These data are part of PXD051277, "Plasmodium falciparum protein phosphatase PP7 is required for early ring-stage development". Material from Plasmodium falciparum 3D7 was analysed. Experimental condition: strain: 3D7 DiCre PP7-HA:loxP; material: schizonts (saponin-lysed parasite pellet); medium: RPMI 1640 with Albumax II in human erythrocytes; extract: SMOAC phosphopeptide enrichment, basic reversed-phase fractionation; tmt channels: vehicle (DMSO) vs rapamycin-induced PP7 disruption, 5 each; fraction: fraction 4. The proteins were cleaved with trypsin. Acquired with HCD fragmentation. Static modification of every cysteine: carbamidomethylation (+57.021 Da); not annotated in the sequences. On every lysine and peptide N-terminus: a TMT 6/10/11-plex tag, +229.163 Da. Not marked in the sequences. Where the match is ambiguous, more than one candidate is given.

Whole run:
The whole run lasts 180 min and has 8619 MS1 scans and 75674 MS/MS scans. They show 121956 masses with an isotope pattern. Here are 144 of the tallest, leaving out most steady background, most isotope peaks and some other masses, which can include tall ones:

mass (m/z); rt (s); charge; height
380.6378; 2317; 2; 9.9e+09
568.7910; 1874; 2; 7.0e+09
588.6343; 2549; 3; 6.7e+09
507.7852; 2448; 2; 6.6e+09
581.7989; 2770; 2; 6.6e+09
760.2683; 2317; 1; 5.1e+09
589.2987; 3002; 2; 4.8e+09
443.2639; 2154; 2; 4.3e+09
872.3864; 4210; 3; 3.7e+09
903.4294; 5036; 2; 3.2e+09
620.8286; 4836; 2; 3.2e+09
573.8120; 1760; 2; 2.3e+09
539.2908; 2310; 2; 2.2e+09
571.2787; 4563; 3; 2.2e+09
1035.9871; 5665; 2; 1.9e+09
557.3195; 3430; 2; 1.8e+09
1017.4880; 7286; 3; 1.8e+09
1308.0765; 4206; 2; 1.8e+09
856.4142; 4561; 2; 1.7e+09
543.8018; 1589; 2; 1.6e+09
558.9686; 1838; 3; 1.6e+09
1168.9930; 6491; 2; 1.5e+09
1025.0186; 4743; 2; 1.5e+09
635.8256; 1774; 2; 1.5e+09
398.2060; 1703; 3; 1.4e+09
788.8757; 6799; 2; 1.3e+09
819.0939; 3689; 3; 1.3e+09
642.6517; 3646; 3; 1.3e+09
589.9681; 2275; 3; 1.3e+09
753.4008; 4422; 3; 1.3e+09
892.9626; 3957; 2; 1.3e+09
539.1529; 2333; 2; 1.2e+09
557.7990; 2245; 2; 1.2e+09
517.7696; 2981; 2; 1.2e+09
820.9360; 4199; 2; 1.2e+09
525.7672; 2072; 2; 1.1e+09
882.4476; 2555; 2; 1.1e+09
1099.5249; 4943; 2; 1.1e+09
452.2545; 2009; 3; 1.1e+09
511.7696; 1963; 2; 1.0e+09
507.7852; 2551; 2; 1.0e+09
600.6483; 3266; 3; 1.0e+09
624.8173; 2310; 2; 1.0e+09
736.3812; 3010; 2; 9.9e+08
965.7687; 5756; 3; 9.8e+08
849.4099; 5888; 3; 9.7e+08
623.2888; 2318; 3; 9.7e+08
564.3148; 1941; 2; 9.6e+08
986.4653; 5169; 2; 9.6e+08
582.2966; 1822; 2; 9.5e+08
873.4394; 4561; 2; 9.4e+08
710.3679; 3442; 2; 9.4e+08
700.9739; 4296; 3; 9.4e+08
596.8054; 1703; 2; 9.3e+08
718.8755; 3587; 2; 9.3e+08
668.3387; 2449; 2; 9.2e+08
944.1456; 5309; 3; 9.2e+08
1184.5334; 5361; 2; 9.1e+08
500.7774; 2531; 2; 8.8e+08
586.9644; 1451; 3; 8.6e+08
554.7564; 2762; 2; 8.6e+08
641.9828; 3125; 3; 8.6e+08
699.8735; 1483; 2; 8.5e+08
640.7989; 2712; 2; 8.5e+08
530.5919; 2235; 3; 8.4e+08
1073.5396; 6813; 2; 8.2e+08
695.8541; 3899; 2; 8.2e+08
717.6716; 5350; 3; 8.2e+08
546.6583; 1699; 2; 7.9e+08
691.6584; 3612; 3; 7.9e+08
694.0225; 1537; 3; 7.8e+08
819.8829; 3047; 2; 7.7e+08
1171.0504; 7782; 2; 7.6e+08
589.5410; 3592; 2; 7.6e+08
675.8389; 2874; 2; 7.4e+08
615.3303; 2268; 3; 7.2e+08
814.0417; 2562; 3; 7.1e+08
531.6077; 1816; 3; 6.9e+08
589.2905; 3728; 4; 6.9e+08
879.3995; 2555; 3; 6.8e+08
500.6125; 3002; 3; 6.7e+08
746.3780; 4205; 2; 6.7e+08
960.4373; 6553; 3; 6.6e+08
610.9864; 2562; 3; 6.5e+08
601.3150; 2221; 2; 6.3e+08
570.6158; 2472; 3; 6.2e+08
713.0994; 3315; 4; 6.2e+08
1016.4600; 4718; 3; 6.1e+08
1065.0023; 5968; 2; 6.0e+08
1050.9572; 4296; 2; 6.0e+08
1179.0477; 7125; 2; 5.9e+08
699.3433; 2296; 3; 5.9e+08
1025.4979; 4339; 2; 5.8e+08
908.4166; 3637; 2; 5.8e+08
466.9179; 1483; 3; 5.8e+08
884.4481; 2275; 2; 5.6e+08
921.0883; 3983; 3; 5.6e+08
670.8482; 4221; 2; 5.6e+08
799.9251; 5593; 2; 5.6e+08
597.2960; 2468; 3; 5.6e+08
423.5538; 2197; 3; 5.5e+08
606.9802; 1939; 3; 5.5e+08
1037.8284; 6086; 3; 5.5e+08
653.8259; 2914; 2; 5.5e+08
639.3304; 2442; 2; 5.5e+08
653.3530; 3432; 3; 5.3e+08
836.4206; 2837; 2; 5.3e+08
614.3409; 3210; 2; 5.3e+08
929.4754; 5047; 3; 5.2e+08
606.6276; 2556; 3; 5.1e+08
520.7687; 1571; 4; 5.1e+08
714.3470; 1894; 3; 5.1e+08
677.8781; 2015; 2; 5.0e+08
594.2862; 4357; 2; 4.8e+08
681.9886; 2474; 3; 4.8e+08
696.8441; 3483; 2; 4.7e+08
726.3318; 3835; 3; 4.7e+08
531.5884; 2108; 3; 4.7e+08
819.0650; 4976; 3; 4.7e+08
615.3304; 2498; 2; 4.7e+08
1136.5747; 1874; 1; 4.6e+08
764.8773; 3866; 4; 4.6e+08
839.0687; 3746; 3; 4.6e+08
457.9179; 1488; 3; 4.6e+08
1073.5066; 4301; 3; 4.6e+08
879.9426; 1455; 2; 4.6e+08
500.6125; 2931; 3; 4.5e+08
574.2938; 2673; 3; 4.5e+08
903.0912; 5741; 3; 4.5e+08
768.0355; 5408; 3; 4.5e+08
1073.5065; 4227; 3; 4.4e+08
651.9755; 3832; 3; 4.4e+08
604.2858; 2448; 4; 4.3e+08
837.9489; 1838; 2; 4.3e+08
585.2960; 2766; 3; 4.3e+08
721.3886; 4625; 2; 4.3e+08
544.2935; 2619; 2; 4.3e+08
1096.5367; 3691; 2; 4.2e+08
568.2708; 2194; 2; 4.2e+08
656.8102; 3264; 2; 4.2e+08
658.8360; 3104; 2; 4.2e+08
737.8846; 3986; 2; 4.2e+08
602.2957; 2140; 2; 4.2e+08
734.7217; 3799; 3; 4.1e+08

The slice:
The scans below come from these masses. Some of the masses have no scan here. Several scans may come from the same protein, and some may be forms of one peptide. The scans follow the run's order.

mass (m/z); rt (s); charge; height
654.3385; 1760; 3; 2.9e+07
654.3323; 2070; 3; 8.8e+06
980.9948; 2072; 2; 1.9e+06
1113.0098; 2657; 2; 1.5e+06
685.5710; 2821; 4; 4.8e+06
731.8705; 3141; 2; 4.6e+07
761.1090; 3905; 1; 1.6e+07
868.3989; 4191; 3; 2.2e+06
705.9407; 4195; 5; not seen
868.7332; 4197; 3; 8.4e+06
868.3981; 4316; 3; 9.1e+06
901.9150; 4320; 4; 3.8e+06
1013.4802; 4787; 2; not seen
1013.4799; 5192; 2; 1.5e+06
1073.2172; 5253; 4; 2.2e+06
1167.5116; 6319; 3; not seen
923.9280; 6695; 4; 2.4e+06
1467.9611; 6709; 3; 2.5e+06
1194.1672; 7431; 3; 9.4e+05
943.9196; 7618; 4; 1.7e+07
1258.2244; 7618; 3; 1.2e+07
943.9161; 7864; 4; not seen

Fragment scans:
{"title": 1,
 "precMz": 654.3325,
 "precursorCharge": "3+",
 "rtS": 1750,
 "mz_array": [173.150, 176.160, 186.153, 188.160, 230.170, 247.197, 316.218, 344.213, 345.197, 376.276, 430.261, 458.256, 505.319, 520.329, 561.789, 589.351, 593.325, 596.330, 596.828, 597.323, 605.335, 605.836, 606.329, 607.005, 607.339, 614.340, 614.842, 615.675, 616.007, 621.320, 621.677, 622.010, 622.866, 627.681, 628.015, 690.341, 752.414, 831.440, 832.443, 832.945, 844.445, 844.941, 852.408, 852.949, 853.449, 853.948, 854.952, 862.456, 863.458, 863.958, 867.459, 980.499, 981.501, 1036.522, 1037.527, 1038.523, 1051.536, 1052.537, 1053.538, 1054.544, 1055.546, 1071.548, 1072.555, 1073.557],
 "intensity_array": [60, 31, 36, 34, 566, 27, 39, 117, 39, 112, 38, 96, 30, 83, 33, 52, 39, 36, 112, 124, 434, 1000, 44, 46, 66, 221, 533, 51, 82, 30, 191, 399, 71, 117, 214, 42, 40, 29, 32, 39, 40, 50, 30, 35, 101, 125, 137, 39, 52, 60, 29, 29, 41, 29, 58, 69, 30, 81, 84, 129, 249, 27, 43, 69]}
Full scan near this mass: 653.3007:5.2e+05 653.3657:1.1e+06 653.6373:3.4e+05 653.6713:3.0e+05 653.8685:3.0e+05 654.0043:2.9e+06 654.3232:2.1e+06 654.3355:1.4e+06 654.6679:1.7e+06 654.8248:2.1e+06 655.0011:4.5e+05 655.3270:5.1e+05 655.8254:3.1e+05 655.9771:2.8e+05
Assignment: DEQNS(+79.97)SEEKK
Estimated confidence: very low, 30%
Other contenders: DEQNSS(+79.97)EEKK - very low, 30%
The fragments leave the site open.
Annotation (top candidate): intact tag at 230.170 | b1+ at 345.197 | y1+ at 376.276 | prec-H3PO4+++ at 621.677 | prec-H3PO4+++ iso1 at 622.010

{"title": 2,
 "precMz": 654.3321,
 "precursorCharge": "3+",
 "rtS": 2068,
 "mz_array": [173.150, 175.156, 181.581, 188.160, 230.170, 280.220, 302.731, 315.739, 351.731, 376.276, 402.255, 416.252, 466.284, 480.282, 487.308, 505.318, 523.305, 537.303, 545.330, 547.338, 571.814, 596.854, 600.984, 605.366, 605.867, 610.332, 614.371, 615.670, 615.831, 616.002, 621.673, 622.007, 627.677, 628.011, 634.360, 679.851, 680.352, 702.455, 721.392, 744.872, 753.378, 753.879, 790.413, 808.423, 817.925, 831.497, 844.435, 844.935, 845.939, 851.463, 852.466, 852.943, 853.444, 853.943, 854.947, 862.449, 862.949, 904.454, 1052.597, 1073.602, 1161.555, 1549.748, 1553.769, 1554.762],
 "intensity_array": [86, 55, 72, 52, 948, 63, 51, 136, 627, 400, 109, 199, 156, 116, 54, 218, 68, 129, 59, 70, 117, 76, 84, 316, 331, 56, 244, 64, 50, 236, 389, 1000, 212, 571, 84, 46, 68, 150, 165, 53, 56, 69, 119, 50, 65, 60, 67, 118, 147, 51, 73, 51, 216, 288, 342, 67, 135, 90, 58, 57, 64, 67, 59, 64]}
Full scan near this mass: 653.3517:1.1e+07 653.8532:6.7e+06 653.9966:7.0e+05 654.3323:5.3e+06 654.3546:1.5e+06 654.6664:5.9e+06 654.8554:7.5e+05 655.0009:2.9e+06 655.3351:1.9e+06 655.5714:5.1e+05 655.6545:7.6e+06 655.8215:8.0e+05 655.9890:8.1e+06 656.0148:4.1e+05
Assignment: KDEQNS(+79.97)SEEK
Estimated confidence: very high, 99%
Other contenders: none close
Annotation: intact tag at 230.170 | b2++ at 351.731 | y1+ at 376.276 | b3++ at 416.252 | b4++ at 480.282 | y2-H2O+ at 487.308 | y2+ at 505.318 | b5++ at 537.303 | b6-H3PO4++ at 571.814 | prec-H3PO4+++ at 621.673 | y3+ at 634.360 | b8-H3PO4++ at 679.851 | b8-H3PO4++ iso1 at 680.352 | b2+ at 702.455 | y4+ at 721.392 | y5-H3PO4+ at 790.413 | b3+ at 831.497 | y6-H3PO4+ at 904.454 | b5+ at 1073.602 | y8-H3PO4+ at 1161.555

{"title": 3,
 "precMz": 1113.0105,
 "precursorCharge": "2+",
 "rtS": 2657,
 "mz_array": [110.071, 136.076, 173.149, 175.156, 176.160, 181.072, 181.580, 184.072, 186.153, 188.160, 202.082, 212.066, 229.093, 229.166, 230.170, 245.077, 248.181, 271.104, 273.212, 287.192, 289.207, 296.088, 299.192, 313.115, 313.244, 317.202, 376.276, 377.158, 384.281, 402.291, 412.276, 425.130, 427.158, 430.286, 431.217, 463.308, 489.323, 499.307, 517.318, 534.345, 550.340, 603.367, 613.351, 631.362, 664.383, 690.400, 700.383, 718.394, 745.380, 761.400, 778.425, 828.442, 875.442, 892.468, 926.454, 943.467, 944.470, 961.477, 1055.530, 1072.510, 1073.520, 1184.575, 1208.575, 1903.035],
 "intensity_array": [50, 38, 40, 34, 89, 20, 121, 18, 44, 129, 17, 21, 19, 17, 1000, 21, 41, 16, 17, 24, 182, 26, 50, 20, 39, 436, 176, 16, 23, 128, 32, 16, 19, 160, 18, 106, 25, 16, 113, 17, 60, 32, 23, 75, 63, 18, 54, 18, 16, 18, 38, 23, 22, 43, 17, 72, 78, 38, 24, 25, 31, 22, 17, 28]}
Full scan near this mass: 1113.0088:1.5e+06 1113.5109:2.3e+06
Assignment: SISNS(+79.97)QDEYNNNSSK
Estimated confidence: very high, 98%
Other contenders: none close
Annotation: imm(Y) at 136.076 | internal-SN-H2O at 184.072 | internal-SN at 202.082 | internal-NN at 229.093 | intact tag at 230.170 | internal-DE at 245.077 | a1+ at 289.207 | b1+ at 317.202 | y1+ at 376.276 | a2+ at 402.291 | b2-H2O+ at 412.276 | b2+ at 430.286 | y2+ at 463.308 | a3+ at 489.323 | b3-H2O+ at 499.307 | b3+ at 517.318 | y3+ at 550.340 | a4+ at 603.367 | b4-H2O+ at 613.351 | b4+ at 631.362 | y4+ at 664.383 | b5-H3PO4+ at 700.383 | y5-NH3+ at 761.400 | y5+ at 778.425 | b6-H3PO4+ at 828.442 | y6-NH3+ at 875.442 | y6+ at 892.468 | b7-H3PO4+ at 943.467 | b7-H3PO4+ iso1 at 944.470 | y7+ at 1055.530 | b8-H3PO4+ at 1072.510 | b8-H3PO4+ iso1 at 1073.520 | y8+ at 1184.575

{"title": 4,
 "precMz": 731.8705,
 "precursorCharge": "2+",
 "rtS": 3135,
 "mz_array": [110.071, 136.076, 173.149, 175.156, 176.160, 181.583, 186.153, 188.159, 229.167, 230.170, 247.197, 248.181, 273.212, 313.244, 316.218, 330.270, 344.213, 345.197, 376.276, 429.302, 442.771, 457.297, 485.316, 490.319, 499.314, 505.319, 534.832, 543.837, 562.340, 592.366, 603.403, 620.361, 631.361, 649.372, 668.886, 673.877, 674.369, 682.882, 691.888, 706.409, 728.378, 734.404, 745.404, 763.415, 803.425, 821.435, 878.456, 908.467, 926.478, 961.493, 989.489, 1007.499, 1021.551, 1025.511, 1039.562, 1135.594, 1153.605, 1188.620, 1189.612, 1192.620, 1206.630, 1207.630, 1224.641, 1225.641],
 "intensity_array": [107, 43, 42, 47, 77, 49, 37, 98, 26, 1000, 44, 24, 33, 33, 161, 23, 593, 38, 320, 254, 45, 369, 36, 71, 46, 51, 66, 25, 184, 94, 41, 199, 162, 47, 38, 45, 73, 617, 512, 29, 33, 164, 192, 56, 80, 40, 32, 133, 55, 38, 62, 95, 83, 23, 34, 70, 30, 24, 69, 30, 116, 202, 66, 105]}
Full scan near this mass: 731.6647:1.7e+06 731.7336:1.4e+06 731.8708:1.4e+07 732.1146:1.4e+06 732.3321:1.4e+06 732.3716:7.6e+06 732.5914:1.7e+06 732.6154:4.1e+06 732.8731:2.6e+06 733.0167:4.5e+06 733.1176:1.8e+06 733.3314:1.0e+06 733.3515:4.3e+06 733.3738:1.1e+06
Assignment: NLYNS(+79.97)GEK
Estimated confidence: very high, 99%
Other contenders: none close
Annotation: imm(Y) at 136.076 | intact tag at 230.170 | a1+ at 316.218 | b1+ at 344.213 | y1+ at 376.276 | a2+ at 429.302 | b2+ at 457.297 | y2+ at 505.319 | y3+ at 562.340 | a3+ at 592.366 | b3+ at 620.361 | y4-H3PO4+ at 631.361 | prec-H3PO4++ at 682.882 | a4+ at 706.409 | b4+ at 734.404 | y5-H3PO4+ at 745.404 | b5-H3PO4+ at 803.425 | y6-H3PO4+ at 908.467 | b7-H3PO4+ at 989.489 | y7-H3PO4+ at 1021.551

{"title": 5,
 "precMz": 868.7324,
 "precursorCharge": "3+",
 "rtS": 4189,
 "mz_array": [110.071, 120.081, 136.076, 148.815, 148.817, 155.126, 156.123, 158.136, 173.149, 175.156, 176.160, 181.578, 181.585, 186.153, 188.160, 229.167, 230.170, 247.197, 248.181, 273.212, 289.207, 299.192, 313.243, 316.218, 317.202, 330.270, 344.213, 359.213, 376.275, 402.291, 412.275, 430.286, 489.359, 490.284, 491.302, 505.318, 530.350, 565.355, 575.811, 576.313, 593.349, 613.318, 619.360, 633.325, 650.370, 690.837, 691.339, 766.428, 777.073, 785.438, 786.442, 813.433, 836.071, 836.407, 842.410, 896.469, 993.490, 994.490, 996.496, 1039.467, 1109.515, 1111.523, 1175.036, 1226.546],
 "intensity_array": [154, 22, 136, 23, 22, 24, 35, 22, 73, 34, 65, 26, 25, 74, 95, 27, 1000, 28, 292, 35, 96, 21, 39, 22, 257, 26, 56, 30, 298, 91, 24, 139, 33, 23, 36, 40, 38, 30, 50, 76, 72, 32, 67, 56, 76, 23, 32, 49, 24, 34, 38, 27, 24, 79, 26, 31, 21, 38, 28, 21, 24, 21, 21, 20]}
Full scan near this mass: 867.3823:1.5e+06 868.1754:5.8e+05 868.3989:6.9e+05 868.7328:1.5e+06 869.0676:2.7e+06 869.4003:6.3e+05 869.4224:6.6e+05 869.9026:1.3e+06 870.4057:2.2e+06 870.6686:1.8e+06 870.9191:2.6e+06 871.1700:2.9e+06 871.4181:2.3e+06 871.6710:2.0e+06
Assignment: SIYGYT(+79.97)NDDDNNRFNEK via the M+1 peak
Estimated confidence: very high, 98%
Other contenders: none close
Annotation: imm(F) at 120.081 | imm(Y) at 136.076 | intact tag at 230.170 | a1+ at 289.207 | b1+ at 317.202 | y1+ at 376.275 | a2+ at 402.291 | b2-H2O+ at 412.275 | b2+ at 430.286 | y2+ at 505.318 | a3+ at 565.355 | y7++ at 575.811 | y7++ iso1 at 576.313 | b3+ at 593.349 | y3+ at 619.360 | y8++ at 633.325 | b4+ at 650.370 | y9++ at 690.837 | y9++ iso1 at 691.339 | y4+ at 766.428 | a5+ at 785.438 | a5+ iso1 at 786.442 | b5+ at 813.433 | b6-H3PO4+ at 896.469

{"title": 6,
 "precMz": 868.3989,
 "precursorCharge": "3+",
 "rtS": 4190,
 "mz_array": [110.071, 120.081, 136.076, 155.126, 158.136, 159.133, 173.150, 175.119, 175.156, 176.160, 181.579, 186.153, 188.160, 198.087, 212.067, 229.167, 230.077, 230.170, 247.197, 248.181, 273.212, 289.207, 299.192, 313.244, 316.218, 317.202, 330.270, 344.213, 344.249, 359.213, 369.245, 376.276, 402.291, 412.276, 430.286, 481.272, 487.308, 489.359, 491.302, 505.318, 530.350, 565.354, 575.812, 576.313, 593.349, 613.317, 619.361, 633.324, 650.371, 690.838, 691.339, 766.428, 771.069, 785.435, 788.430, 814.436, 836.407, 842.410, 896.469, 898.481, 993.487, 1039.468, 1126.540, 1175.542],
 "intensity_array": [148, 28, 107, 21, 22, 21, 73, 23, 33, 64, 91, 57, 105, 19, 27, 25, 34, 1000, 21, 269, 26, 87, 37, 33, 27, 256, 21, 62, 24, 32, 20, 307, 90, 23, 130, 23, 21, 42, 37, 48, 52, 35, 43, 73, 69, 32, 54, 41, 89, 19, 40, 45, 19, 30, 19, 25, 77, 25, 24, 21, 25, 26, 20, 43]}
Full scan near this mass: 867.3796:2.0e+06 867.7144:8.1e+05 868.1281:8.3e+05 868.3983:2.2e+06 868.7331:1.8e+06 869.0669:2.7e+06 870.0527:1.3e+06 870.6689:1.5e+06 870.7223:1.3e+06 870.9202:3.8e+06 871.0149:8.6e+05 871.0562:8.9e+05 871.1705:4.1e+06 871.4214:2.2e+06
Assignment: SIYGYT(+79.97)NDDDNNRFNEK
Estimated confidence: moderate, 80%
Other contenders: SIYGY(+79.97)TNDDDNNRFNEK - very low, 15%
The fragments leave the site open.
Annotation (top candidate): imm(F) at 120.081 | imm(Y) at 136.076 | intact tag at 230.170 | a1+ at 289.207 | b1+ at 317.202 | y1+ at 376.276 | a2+ at 402.291 | b2-H2O+ at 412.276 | b2+ at 430.286 | y2-H2O+ at 487.308 | y2+ at 505.318 | a3+ at 565.354 | y7++ at 575.812 | b3+ at 593.349 | y3+ at 619.361 | y8++ at 633.324 | b4+ at 650.371 | y9++ at 690.838 | y4+ at 766.428 | b6-H3PO4+ at 896.469

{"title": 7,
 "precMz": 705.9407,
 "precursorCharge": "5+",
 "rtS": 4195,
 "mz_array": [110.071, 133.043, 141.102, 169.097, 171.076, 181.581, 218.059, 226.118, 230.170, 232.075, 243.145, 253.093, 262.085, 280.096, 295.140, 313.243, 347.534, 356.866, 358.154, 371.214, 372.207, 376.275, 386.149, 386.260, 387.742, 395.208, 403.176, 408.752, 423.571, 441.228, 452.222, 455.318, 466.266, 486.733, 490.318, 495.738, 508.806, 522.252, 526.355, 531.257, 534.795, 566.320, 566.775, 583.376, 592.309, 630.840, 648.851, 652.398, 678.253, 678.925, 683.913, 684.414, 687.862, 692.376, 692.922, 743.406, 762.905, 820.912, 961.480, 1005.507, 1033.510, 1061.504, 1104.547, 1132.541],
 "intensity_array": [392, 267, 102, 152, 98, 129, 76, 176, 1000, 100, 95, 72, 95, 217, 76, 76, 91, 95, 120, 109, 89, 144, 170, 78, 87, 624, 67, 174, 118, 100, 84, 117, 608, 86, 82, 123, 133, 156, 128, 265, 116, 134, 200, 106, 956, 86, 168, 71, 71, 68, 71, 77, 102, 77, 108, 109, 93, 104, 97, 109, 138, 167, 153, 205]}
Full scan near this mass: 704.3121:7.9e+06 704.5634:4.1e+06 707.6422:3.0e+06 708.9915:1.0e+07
Assignment: KNDDHDIIDEDTS(+79.97)NNEDLERQNK via the M+1 peak
Estimated confidence: low, 50%
Other contenders: KNDDHDIIDEDT(+79.97)SNNEDLERQNK via the M+1 peak - low, 45%
The fragments leave the site open.
Annotation (top candidate): imm(H) at 110.071 | intact tag at 230.170 | b5+++ at 356.866 | y1+ at 376.275 | y4++ at 387.742 | b6+++ at 395.208 | b3++ at 408.752 | b4++ at 466.266 | y2+ at 490.318 | y6++ at 508.806 | b5++ at 534.795 | y7++ at 566.320 | b6++ at 592.309 | y8++ at 630.840 | b7++ at 648.851 | y9++ at 687.862 | b9++ at 762.905

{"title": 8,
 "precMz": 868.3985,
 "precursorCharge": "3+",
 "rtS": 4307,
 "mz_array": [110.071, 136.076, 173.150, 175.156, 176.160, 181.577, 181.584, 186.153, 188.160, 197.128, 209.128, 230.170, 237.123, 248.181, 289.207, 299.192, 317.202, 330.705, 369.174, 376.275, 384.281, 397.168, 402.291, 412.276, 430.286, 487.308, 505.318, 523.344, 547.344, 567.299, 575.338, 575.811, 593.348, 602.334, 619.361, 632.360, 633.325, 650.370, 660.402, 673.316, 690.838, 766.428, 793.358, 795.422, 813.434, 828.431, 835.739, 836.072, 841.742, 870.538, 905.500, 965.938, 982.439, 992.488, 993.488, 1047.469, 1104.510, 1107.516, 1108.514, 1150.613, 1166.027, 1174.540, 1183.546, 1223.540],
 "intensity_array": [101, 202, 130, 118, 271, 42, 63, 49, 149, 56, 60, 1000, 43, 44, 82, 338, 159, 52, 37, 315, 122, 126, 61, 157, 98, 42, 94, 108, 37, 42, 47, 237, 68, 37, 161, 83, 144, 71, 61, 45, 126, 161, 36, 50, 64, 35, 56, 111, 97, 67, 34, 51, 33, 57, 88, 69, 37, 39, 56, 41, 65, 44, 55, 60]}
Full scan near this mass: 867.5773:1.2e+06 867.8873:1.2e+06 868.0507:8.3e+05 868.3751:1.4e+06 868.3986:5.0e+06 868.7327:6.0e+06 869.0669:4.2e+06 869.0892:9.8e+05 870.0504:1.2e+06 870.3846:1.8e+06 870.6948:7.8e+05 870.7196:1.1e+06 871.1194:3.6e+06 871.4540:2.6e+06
Assignment: S(+79.97)IYGYTNDDDNNRFNEK
Estimated confidence: low, 60%
Other contenders: SIYGYT(+79.97)NDDDNNRFNEK - very low, 35%
The fragments leave the site open.
Annotation (top candidate): imm(Y) at 136.076 | intact tag at 230.170 | a1+ at 369.174 | y1+ at 376.275 | b1+ at 397.168 | b2-H3PO4+ at 412.276 | y2-H2O+ at 487.308 | y2+ at 505.318 | y7-NH3++ at 567.299 | b3-H3PO4+ at 575.338 | y7++ at 575.811 | y3-NH3+ at 602.334 | y3+ at 619.361 | b4-H3PO4+ at 632.360 | y8++ at 633.325 | b3+ at 673.316 | y9++ at 690.838 | y4+ at 766.428 | b5-H3PO4+ at 795.422 | prec-H3PO4+++ at 835.739 | prec-H3PO4+++ iso1 at 836.072 | y5-NH3+ at 905.500 | y14++ at 965.938 | y15++ at 1047.469 | y7+ at 1150.613

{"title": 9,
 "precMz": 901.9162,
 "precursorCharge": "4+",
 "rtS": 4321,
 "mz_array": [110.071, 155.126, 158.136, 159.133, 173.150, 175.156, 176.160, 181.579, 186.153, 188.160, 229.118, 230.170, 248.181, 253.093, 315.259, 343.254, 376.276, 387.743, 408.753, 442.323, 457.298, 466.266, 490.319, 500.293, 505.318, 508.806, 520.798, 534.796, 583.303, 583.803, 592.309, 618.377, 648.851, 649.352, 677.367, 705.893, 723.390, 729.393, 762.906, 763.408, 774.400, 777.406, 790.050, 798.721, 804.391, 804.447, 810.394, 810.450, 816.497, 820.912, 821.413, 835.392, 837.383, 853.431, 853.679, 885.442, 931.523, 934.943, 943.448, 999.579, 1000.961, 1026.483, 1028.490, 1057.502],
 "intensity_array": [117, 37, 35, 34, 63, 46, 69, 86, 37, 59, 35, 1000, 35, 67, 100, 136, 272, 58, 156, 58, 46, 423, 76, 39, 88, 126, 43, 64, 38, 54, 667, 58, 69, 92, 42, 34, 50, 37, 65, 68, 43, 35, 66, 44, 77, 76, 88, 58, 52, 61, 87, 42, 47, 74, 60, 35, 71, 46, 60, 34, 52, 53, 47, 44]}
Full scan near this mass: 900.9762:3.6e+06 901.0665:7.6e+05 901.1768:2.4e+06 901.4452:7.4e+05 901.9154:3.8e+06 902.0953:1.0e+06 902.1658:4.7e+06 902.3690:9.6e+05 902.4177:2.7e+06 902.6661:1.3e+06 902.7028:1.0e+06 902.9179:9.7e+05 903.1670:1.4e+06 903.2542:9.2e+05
Assignment: KNDDHDIIDEDT(+79.97)S(+79.97)NNEDLERQNK
Estimated confidence: very high, 99%
Other contenders: none close
Annotation: imm(H) at 110.071 | internal-DI at 229.118 | intact tag at 230.170 | internal-DH at 253.093 | y1+ at 376.276 | y4++ at 387.743 | b3++ at 408.753 | b4++ at 466.266 | y2+ at 490.319 | y6-NH3++ at 500.293 | y6++ at 508.806 | b5++ at 534.796 | b6-H2O++ at 583.303 | b6-H2O++ iso1 at 583.803 | b6++ at 592.309 | y3+ at 618.377 | b7++ at 648.851 | b7++ iso1 at 649.352 | b9++ at 762.906 | b9++ iso1 at 763.408 | b3+ at 816.497 | b4+ at 931.523 | y6-NH3+ at 999.579

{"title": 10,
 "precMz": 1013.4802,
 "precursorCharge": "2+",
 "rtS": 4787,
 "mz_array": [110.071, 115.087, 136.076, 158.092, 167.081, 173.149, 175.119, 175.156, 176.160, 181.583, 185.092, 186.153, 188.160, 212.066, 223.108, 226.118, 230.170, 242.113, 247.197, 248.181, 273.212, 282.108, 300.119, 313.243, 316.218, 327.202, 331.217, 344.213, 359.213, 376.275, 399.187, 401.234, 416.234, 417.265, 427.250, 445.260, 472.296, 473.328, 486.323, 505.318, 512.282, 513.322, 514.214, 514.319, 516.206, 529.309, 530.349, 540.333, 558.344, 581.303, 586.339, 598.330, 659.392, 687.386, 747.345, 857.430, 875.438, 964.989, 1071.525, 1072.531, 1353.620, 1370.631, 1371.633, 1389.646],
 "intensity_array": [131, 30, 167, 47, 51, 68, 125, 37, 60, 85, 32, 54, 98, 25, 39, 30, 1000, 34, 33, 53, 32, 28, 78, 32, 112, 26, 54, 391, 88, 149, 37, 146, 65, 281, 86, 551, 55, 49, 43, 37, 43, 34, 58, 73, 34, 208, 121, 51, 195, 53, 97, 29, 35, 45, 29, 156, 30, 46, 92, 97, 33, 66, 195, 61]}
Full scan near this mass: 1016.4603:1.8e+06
Assignment: NTIPSDVDCVS(+79.97)PSGIR
Estimated confidence: very high, 98%
Other contenders: none close
Annotation: y1-NH3+ at 158.092 | y1+ at 175.119 | intact tag at 230.170 | internal-PSG at 242.113 | internal-PSD-H2O at 282.108 | internal-PSD at 300.119 | a1+ at 316.218 | b1+ at 344.213 | internal-PSDV at 399.187 | a2+ at 417.265 | b2-H2O+ at 427.250 | b2+ at 445.260 | y5-NH3+ at 512.282 | internal-PSDVD at 514.214 | y5+ at 529.309 | a3+ at 530.349 | b3-H2O+ at 540.333 | b3+ at 558.344 | y6-H3PO4+ at 598.330 | y8-H3PO4+ at 857.430 | y10-H3PO4+ at 1071.525 | y10-H3PO4+ iso1 at 1072.531 | y13-H3PO4+ at 1370.631

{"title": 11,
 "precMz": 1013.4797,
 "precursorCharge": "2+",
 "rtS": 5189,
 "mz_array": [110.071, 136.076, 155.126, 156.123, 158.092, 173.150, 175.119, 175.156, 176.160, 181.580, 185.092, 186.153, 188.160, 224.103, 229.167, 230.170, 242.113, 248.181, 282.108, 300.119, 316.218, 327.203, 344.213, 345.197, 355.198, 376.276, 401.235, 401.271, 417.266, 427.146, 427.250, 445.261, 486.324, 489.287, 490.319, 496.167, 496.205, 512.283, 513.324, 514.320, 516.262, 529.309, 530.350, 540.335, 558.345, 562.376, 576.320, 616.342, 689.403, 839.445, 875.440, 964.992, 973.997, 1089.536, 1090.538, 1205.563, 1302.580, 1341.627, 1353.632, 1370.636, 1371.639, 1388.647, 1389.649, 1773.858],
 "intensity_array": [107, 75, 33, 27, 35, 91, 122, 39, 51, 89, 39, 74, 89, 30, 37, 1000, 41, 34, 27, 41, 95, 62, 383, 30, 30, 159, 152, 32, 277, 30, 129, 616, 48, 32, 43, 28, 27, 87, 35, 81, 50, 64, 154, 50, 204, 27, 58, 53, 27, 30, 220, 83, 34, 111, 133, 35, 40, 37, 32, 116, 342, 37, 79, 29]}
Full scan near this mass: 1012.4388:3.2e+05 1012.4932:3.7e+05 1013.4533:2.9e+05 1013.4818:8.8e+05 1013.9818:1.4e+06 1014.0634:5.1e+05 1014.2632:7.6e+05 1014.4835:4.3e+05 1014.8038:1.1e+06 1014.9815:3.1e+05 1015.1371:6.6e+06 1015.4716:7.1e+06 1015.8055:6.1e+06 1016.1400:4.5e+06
Same precursor as scan 10, but 7 min later. A modification may sit on another residue here, which would move the fragments between the two sites. Recurring here: that scan's b1+, b2+, b3+, y1+ and y5+.
Assignment: NTIPS(+79.97)DVDCVSPSGIR
Estimated confidence: very high, 99%
Other contenders: none close
Annotation: y1-NH3+ at 158.092 | y1+ at 175.119 | internal-SP at 185.092 | internal-PSG-H2O at 224.103 | intact tag at 230.170 | internal-PSG at 242.113 | a1+ at 316.218 | b1+ at 344.213 | internal-PSGI at 355.198 | a2+ at 417.266 | b2-H2O+ at 427.250 | b2+ at 445.261 | y5-NH3+ at 512.283 | y5+ at 529.309 | a3+ at 530.350 | b3-H2O+ at 540.335 | b3+ at 558.345 | y6+ at 616.342 | b6-H3PO4+ at 839.445 | y8+ at 875.440 | y10+ at 1089.536 | y10+ iso1 at 1090.538 | y13-H3PO4+ at 1370.636

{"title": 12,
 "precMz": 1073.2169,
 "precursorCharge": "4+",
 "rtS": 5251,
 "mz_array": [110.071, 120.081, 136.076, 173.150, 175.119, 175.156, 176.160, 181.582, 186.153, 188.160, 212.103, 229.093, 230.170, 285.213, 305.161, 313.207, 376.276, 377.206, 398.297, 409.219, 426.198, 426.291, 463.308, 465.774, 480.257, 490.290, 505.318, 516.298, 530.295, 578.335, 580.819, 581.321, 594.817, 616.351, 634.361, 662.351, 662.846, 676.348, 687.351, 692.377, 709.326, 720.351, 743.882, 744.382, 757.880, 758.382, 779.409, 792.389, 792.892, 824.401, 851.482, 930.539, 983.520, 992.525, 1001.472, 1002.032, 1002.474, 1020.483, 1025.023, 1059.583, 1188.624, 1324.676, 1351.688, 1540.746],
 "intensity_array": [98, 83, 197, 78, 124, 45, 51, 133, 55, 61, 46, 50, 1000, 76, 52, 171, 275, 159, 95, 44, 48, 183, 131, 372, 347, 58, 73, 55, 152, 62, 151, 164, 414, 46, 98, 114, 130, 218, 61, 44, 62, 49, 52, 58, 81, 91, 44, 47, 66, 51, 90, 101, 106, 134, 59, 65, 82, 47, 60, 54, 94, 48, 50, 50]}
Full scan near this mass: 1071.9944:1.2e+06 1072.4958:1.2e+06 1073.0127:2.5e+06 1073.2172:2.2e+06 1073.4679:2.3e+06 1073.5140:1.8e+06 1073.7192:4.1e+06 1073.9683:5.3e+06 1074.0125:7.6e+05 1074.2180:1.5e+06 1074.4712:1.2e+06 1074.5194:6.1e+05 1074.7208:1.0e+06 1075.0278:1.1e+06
Assignment: KNNDEEYYCANNVTIS(+79.97)S(+79.97)DDDKEENDASFR
Estimated confidence: very low, 30%
Other contenders: KNNDEEYYCANNVT(+79.97)ISS(+79.97)DDDKEENDASFR - very low, 25%; KNNDEEYYCANNVT(+79.97)IS(+79.97)SDDDKEENDASFR - very low, 25%
The fragments leave the site open.
Annotation (top candidate): imm(F) at 120.081 | imm(Y) at 136.076 | y1+ at 175.119 | intact tag at 230.170 | y2-NH3+ at 305.161 | y3+ at 409.219 | b4++ at 465.774 | y4+ at 480.257 | b5++ at 530.295 | b6++ at 594.817 | internal-KEE at 616.351 | b7++ at 676.348 | y6+ at 709.326 | y10++ at 720.351 | b8++ at 757.880 | b8++ iso1 at 758.382 | b4+ at 930.539 | b5+ at 1059.583 | b6+ at 1188.624 | y9+ at 1324.676 | b7+ at 1351.688

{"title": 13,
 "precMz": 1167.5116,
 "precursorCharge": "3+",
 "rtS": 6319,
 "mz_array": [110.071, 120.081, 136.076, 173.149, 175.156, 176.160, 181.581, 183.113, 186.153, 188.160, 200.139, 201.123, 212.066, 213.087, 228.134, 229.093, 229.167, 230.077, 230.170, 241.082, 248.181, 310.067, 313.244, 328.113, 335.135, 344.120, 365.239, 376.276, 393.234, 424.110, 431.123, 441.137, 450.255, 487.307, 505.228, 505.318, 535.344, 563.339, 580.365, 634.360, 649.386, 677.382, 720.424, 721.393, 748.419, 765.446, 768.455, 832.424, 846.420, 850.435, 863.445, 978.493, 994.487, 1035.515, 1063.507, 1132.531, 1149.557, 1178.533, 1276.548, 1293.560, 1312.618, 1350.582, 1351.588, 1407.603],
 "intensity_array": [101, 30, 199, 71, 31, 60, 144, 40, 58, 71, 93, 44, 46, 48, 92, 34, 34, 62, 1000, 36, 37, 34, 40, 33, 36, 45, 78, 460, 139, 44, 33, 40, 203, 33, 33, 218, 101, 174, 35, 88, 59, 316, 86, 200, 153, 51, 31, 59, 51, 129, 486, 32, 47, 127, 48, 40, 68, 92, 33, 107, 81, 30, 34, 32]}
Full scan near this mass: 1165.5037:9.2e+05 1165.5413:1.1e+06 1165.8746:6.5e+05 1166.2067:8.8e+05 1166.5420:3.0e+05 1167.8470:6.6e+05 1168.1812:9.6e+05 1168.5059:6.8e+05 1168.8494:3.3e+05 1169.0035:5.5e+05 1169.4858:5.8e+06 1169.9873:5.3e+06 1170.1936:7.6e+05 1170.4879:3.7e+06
Assignment: YGLNADMS(+79.97)DDGGNNDINIYNGQESEEK
Estimated confidence: very high, 99%
Other contenders: none close
Annotation: imm(Y) at 136.076 | internal-LN-CO at 200.139 | internal-LN at 228.134 | internal-NN at 229.093 | internal-ND at 230.077 | intact tag at 230.170 | internal-YNG at 335.135 | internal-NND at 344.120 | a1+ at 365.239 | y1+ at 376.276 | b1+ at 393.234 | b2+ at 450.255 | y2-H2O+ at 487.307 | y2+ at 505.318 | a3+ at 535.344 | b3+ at 563.339 | y3+ at 634.360 | a4+ at 649.386 | b4+ at 677.382 | a5+ at 720.424 | y4+ at 721.393 | b5+ at 748.419 | y5-H2O+ at 832.424 | b6-NH3+ at 846.420 | y5+ at 850.435 | b6+ at 863.445 | y6+ at 978.493 | b7+ at 994.487 | y7+ at 1035.515 | b8-H3PO4+ at 1063.507 | y8-NH3+ at 1132.531 | y8+ at 1149.557 | b9-H3PO4+ at 1178.533 | b10-H3PO4+ at 1293.560 | y9+ at 1312.618 | b11-H3PO4+ at 1350.582 | b11-H3PO4+ iso1 at 1351.588 | b12-H3PO4+ at 1407.603

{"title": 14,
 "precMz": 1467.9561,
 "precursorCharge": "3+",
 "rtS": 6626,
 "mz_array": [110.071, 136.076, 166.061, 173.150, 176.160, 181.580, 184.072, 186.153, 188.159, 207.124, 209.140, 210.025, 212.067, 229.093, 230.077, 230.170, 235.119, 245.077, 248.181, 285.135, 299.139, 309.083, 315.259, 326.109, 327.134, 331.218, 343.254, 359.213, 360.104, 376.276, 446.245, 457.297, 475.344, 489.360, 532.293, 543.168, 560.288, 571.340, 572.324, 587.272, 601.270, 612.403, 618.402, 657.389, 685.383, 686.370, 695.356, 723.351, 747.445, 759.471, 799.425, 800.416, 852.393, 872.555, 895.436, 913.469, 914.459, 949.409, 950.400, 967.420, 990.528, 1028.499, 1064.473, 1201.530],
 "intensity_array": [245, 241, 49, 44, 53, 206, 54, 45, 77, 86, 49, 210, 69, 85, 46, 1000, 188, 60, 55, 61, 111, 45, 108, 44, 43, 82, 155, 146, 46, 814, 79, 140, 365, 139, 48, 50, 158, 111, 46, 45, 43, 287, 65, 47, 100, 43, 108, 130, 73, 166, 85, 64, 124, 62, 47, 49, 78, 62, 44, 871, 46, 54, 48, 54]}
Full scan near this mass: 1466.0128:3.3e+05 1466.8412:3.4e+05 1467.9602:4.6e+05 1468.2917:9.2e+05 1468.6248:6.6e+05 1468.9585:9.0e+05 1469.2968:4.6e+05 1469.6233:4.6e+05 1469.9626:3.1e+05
Assignment: unknown

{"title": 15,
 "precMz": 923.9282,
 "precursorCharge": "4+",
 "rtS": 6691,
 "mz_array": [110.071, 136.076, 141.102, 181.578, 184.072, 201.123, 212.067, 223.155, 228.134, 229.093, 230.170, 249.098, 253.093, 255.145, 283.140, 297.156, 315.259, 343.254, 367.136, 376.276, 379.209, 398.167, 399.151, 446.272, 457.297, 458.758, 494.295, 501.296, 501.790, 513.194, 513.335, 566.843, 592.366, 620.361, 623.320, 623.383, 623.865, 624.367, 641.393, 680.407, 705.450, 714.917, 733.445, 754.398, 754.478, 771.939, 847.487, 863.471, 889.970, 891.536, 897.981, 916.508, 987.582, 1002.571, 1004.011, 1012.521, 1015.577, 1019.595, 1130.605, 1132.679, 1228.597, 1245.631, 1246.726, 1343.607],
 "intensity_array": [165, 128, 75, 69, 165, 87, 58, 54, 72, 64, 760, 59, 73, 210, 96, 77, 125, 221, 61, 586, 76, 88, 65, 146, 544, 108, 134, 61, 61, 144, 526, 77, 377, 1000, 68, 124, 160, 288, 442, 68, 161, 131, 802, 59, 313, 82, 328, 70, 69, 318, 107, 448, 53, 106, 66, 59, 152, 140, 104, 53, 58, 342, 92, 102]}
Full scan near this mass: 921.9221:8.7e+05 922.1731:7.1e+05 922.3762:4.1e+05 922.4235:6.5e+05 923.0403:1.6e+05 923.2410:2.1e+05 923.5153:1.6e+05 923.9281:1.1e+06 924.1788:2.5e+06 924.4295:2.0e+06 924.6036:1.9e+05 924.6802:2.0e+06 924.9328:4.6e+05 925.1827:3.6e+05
Assignment: INYINS(+79.97)VDDINNS(+79.97)SNNS(+79.97)INIQHIQHK
Estimated confidence: low, 50%
Other contenders: INYINS(+79.97)VDDINNSS(+79.97)NNS(+79.97)INIQHIQHK - low, 45%
The fragments leave the site open.
Annotation (top candidate): imm(H) at 110.071 | imm(Y) at 136.076 | internal-IN at 228.134 | internal-NN at 229.093 | intact tag at 230.170 | a1+ at 315.259 | b1+ at 343.254 | y1+ at 376.276 | internal-IQH at 379.209 | y5++ at 446.272 | b2+ at 457.297 | y6-NH3++ at 501.790 | y2+ at 513.335 | y7++ at 566.843 | a3+ at 592.366 | b3+ at 620.361 | y3-H2O+ at 623.383 | y8++ at 623.865 | y3-NH3+ at 624.367 | y3+ at 641.393 | y9++ at 680.407 | a4+ at 705.450 | y10-H3PO4++ at 714.917 | b4+ at 733.445 | y4+ at 754.478 | y11-H3PO4++ at 771.939 | b5+ at 847.487 | y5+ at 891.536 | b6-H3PO4+ at 916.508 | y6-NH3+ at 1002.571 | b7-H3PO4+ at 1015.577 | y6+ at 1019.595 | b8-H3PO4+ at 1130.605 | y7+ at 1132.679 | b9-H3PO4+ at 1245.631 | y8+ at 1246.726 | b9+ at 1343.607

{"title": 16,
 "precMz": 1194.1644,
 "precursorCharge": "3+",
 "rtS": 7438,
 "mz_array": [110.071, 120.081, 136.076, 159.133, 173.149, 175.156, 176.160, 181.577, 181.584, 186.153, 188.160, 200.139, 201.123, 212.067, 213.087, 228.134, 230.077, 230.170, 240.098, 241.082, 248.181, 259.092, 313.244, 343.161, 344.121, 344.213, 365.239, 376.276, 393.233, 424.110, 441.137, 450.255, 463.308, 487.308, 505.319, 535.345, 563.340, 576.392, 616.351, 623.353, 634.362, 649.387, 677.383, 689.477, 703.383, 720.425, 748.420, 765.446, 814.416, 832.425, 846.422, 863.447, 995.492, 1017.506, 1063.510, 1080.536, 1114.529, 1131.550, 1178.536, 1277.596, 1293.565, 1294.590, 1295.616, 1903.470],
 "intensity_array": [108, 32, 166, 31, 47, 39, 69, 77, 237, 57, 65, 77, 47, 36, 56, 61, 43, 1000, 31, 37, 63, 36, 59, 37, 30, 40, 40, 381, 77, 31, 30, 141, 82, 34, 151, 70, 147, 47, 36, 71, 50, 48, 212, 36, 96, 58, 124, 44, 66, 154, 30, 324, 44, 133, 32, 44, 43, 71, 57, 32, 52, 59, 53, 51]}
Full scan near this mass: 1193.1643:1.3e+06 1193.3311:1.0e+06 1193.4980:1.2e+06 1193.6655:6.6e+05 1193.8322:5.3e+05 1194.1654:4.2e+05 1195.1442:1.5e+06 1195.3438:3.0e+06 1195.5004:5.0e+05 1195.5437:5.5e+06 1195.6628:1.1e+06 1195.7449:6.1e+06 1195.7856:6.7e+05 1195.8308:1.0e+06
Against scan 13, the neutral mass is about 79.96 Da heavier. Recurring here: scan 13's b2+, b3+, b4+, b5+, b6+, y1+, y2+ and y3+.
Assignment: YGLNADMS(+79.97)DDGGNNDINIYNGQES(+79.97)EEK
Estimated confidence: very high, 98%
Other contenders: none close
Annotation: imm(Y) at 136.076 | internal-LN-CO at 200.139 | internal-LN at 228.134 | internal-ND at 230.077 | intact tag at 230.170 | internal-EE-H2O at 241.082 | internal-EE at 259.092 | internal-NDI at 343.161 | internal-NND at 344.121 | a1+ at 365.239 | y1+ at 376.276 | b1+ at 393.233 | b2+ at 450.255 | y2-H2O+ at 487.308 | y2+ at 505.319 | a3+ at 535.345 | b3+ at 563.340 | y3-H2O+ at 616.351 | y3+ at 634.362 | a4+ at 649.387 | b4+ at 677.383 | y4-H3PO4+ at 703.383 | a5+ at 720.425 | b5+ at 748.420 | y5-H3PO4+ at 832.425 | b6-NH3+ at 846.422 | b6+ at 863.447 | y7-H3PO4+ at 1017.506 | b8-H3PO4+ at 1063.510 | y8-H3PO4+ at 1131.550 | b9-H3PO4+ at 1178.536 | b10-H3PO4+ at 1293.565

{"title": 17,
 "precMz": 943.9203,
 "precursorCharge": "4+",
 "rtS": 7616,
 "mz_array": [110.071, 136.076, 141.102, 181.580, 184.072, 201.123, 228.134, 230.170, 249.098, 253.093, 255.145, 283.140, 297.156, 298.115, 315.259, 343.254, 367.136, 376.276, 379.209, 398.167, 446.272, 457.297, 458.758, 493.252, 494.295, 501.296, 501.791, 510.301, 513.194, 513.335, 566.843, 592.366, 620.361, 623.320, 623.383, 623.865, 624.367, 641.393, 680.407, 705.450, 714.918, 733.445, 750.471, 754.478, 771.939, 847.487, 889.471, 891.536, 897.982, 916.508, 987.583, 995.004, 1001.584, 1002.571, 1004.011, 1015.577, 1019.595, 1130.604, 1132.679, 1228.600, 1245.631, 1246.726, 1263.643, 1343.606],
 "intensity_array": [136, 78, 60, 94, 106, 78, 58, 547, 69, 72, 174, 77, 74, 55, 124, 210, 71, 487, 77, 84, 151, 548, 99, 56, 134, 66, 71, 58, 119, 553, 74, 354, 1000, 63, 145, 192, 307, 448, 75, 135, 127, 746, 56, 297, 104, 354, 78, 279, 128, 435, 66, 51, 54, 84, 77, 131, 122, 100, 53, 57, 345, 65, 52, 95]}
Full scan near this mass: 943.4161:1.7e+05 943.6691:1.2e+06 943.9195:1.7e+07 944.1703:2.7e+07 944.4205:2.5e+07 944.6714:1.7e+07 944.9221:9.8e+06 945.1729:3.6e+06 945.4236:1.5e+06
Assignment: INYINS(+79.97)VDDINNS(+79.97)S(+79.97)NNS(+79.97)INIQHIQHK
Estimated confidence: very high, 99%
Other contenders: none close
Annotation: imm(H) at 110.071 | imm(Y) at 136.076 | internal-IN at 228.134 | intact tag at 230.170 | a1+ at 315.259 | b1+ at 343.254 | y1+ at 376.276 | internal-IQH at 379.209 | y5++ at 446.272 | b2+ at 457.297 | internal-NIQH at 493.252 | y6-NH3++ at 501.791 | y6++ at 510.301 | y2+ at 513.335 | y7++ at 566.843 | a3+ at 592.366 | b3+ at 620.361 | y3-H2O+ at 623.383 | y8++ at 623.865 | y3-NH3+ at 624.367 | y3+ at 641.393 | y9++ at 680.407 | a4+ at 705.450 | y10-H3PO4++ at 714.918 | b4+ at 733.445 | y4+ at 754.478 | y11-H3PO4++ at 771.939 | b5+ at 847.487 | y5+ at 891.536 | b6-H3PO4+ at 916.508 | y6-NH3+ at 1002.571 | b7-H3PO4+ at 1015.577 | y6+ at 1019.595 | b8-H3PO4+ at 1130.604 | y7+ at 1132.679 | b9-H3PO4+ at 1245.631 | y8+ at 1246.726 | b9+ at 1343.606

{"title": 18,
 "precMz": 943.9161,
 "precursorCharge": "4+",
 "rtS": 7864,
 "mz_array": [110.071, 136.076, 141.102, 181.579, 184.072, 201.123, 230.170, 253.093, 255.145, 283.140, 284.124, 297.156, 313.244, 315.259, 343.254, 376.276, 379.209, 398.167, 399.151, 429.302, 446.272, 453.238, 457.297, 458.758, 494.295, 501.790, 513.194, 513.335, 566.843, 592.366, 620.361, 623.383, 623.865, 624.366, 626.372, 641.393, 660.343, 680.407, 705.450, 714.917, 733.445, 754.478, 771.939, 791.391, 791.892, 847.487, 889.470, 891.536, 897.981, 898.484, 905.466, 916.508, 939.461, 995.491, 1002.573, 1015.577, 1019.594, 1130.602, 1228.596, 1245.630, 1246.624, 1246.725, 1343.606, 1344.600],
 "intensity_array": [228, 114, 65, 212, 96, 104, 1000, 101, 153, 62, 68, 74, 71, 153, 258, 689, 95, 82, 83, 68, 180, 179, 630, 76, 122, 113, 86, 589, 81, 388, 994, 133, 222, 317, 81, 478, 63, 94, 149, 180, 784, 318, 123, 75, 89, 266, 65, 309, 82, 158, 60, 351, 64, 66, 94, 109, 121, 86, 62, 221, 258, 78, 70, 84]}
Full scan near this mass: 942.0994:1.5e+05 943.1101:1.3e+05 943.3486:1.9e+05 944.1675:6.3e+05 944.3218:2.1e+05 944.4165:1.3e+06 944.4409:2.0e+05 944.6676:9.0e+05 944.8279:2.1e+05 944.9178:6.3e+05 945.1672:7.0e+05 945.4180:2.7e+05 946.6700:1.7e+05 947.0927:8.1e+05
Same precursor as scan 17, but 4 min later. Shared peaks include that scan's y4+, y5+, y5++, y6+, y7++, y8+, y8++ and y9++.
Assignment: INYINS(+79.97)VDDINNS(+79.97)S(+79.97)NNS(+79.97)INIQHIQHK
Estimated confidence: very high, 99%
Other contenders: none close
Annotation: imm(H) at 110.071 | imm(Y) at 136.076 | intact tag at 230.170 | a1+ at 315.259 | b1+ at 343.254 | y1+ at 376.276 | internal-IQH at 379.209 | a2+ at 429.302 | y5++ at 446.272 | b2+ at 457.297 | y6-NH3++ at 501.790 | y2+ at 513.335 | y7++ at 566.843 | a3+ at 592.366 | b3+ at 620.361 | y3-H2O+ at 623.383 | y8++ at 623.865 | y3-NH3+ at 624.366 | y3+ at 641.393 | y9++ at 680.407 | a4+ at 705.450 | y10-H3PO4++ at 714.917 | b4+ at 733.445 | y4+ at 754.478 | y11-H3PO4++ at 771.939 | b5+ at 847.487 | y5+ at 891.536 | b6-H3PO4+ at 916.508 | y6-NH3+ at 1002.573 | b7-H3PO4+ at 1015.577 | y6+ at 1019.594 | b8-H3PO4+ at 1130.602 | b9-H3PO4+ at 1245.630 | b9-H3PO4+ iso1 at 1246.624 | y8+ at 1246.725 | b9+ at 1343.606 | b9+ iso1 at 1344.600

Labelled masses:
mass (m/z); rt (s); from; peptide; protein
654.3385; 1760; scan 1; DEQNS(+79.97)SEEKK (only a guess); Uncharacterized protein (Q8IJF0), if the peptide is right
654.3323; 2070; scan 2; KDEQNS(+79.97)SEEK; Uncharacterized protein (Q8IJF0)
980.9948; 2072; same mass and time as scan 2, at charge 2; KDEQNS(+79.97)SEEK; Uncharacterized protein (Q8IJF0)
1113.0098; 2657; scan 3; SISNS(+79.97)QDEYNNNSSK; Epsin-like protein, putative (Q8I4X4)
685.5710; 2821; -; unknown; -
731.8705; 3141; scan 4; NLYNS(+79.97)GEK; Major facilitator superfamily-related transporter, putative (O77343)
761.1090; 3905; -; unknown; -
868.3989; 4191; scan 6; SIYGYT(+79.97)NDDDNNRFNEK (site uncertain); Epsin-like protein, putative (Q8I4X4)
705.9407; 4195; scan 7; KNDDHDIIDEDTS(+79.97)NNEDLERQNK via the M+1 peak (site uncertain); Uncharacterized protein (Q8IJF0)
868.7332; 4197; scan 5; SIYGYT(+79.97)NDDDNNRFNEK via the M+1 peak; Epsin-like protein, putative (Q8I4X4)
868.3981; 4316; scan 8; S(+79.97)IYGYTNDDDNNRFNEK (site uncertain); Epsin-like protein, putative (Q8I4X4)
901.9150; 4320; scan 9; KNDDHDIIDEDT(+79.97)S(+79.97)NNEDLERQNK; Uncharacterized protein (Q8IJF0)
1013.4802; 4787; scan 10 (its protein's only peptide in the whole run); NTIPSDVDCVS(+79.97)PSGIR; SHMT (rests on one peptide)
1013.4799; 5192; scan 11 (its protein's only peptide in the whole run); NTIPS(+79.97)DVDCVSPSGIR; SHMT (rests on one peptide)
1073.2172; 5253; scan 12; KNNDEEYYCANNVTIS(+79.97)S(+79.97)DDDKEENDASFR (only a guess); Small ribosomal subunit assembling AARP2 protein (Q8I275), if the peptide is right
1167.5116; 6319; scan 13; YGLNADMS(+79.97)DDGGNNDINIYNGQESEEK; Small ribosomal subunit assembling AARP2 protein (Q8I275)
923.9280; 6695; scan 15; INYINS(+79.97)VDDINNS(+79.97)SNNS(+79.97)INIQHIQHK (site uncertain); Major facilitator superfamily-related transporter, putative (O77343)
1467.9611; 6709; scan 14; unknown; -
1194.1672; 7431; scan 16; YGLNADMS(+79.97)DDGGNNDINIYNGQES(+79.97)EEK; Small ribosomal subunit assembling AARP2 protein (Q8I275)
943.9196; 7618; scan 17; INYINS(+79.97)VDDINNS(+79.97)S(+79.97)NNS(+79.97)INIQHIQHK; Major facilitator superfamily-related transporter, putative (O77343)
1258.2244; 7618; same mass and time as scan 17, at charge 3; INYINS(+79.97)VDDINNS(+79.97)S(+79.97)NNS(+79.97)INIQHIQHK; Major facilitator superfamily-related transporter, putative (O77343)
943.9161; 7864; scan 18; INYINS(+79.97)VDDINNS(+79.97)S(+79.97)NNS(+79.97)INIQHIQHK; Major facilitator superfamily-related transporter, putative (O77343)

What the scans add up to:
- Scans 2, 7 and 9: 2 peptides of Uncharacterized protein (PF3D7_1025400, Q8IJF0). These scans cover residues 1130-1152 and 1330-1339 of its 1358 residues. Scan 1 may belong here too.
- Scans 3, 5, 6 and 8: 2 peptides of Epsin-like protein, putative (PF3D7_1245800, Q8I4X4). These scans cover residues 220-236 and 338-352 of its 431 residues.
- Scans 4, 15, 17 and 18: 2 peptides of Major facilitator superfamily-related transporter, putative (PF3D7_0312500, O77343). These scans cover residues 281-306 and 325-332 of its 579 residues.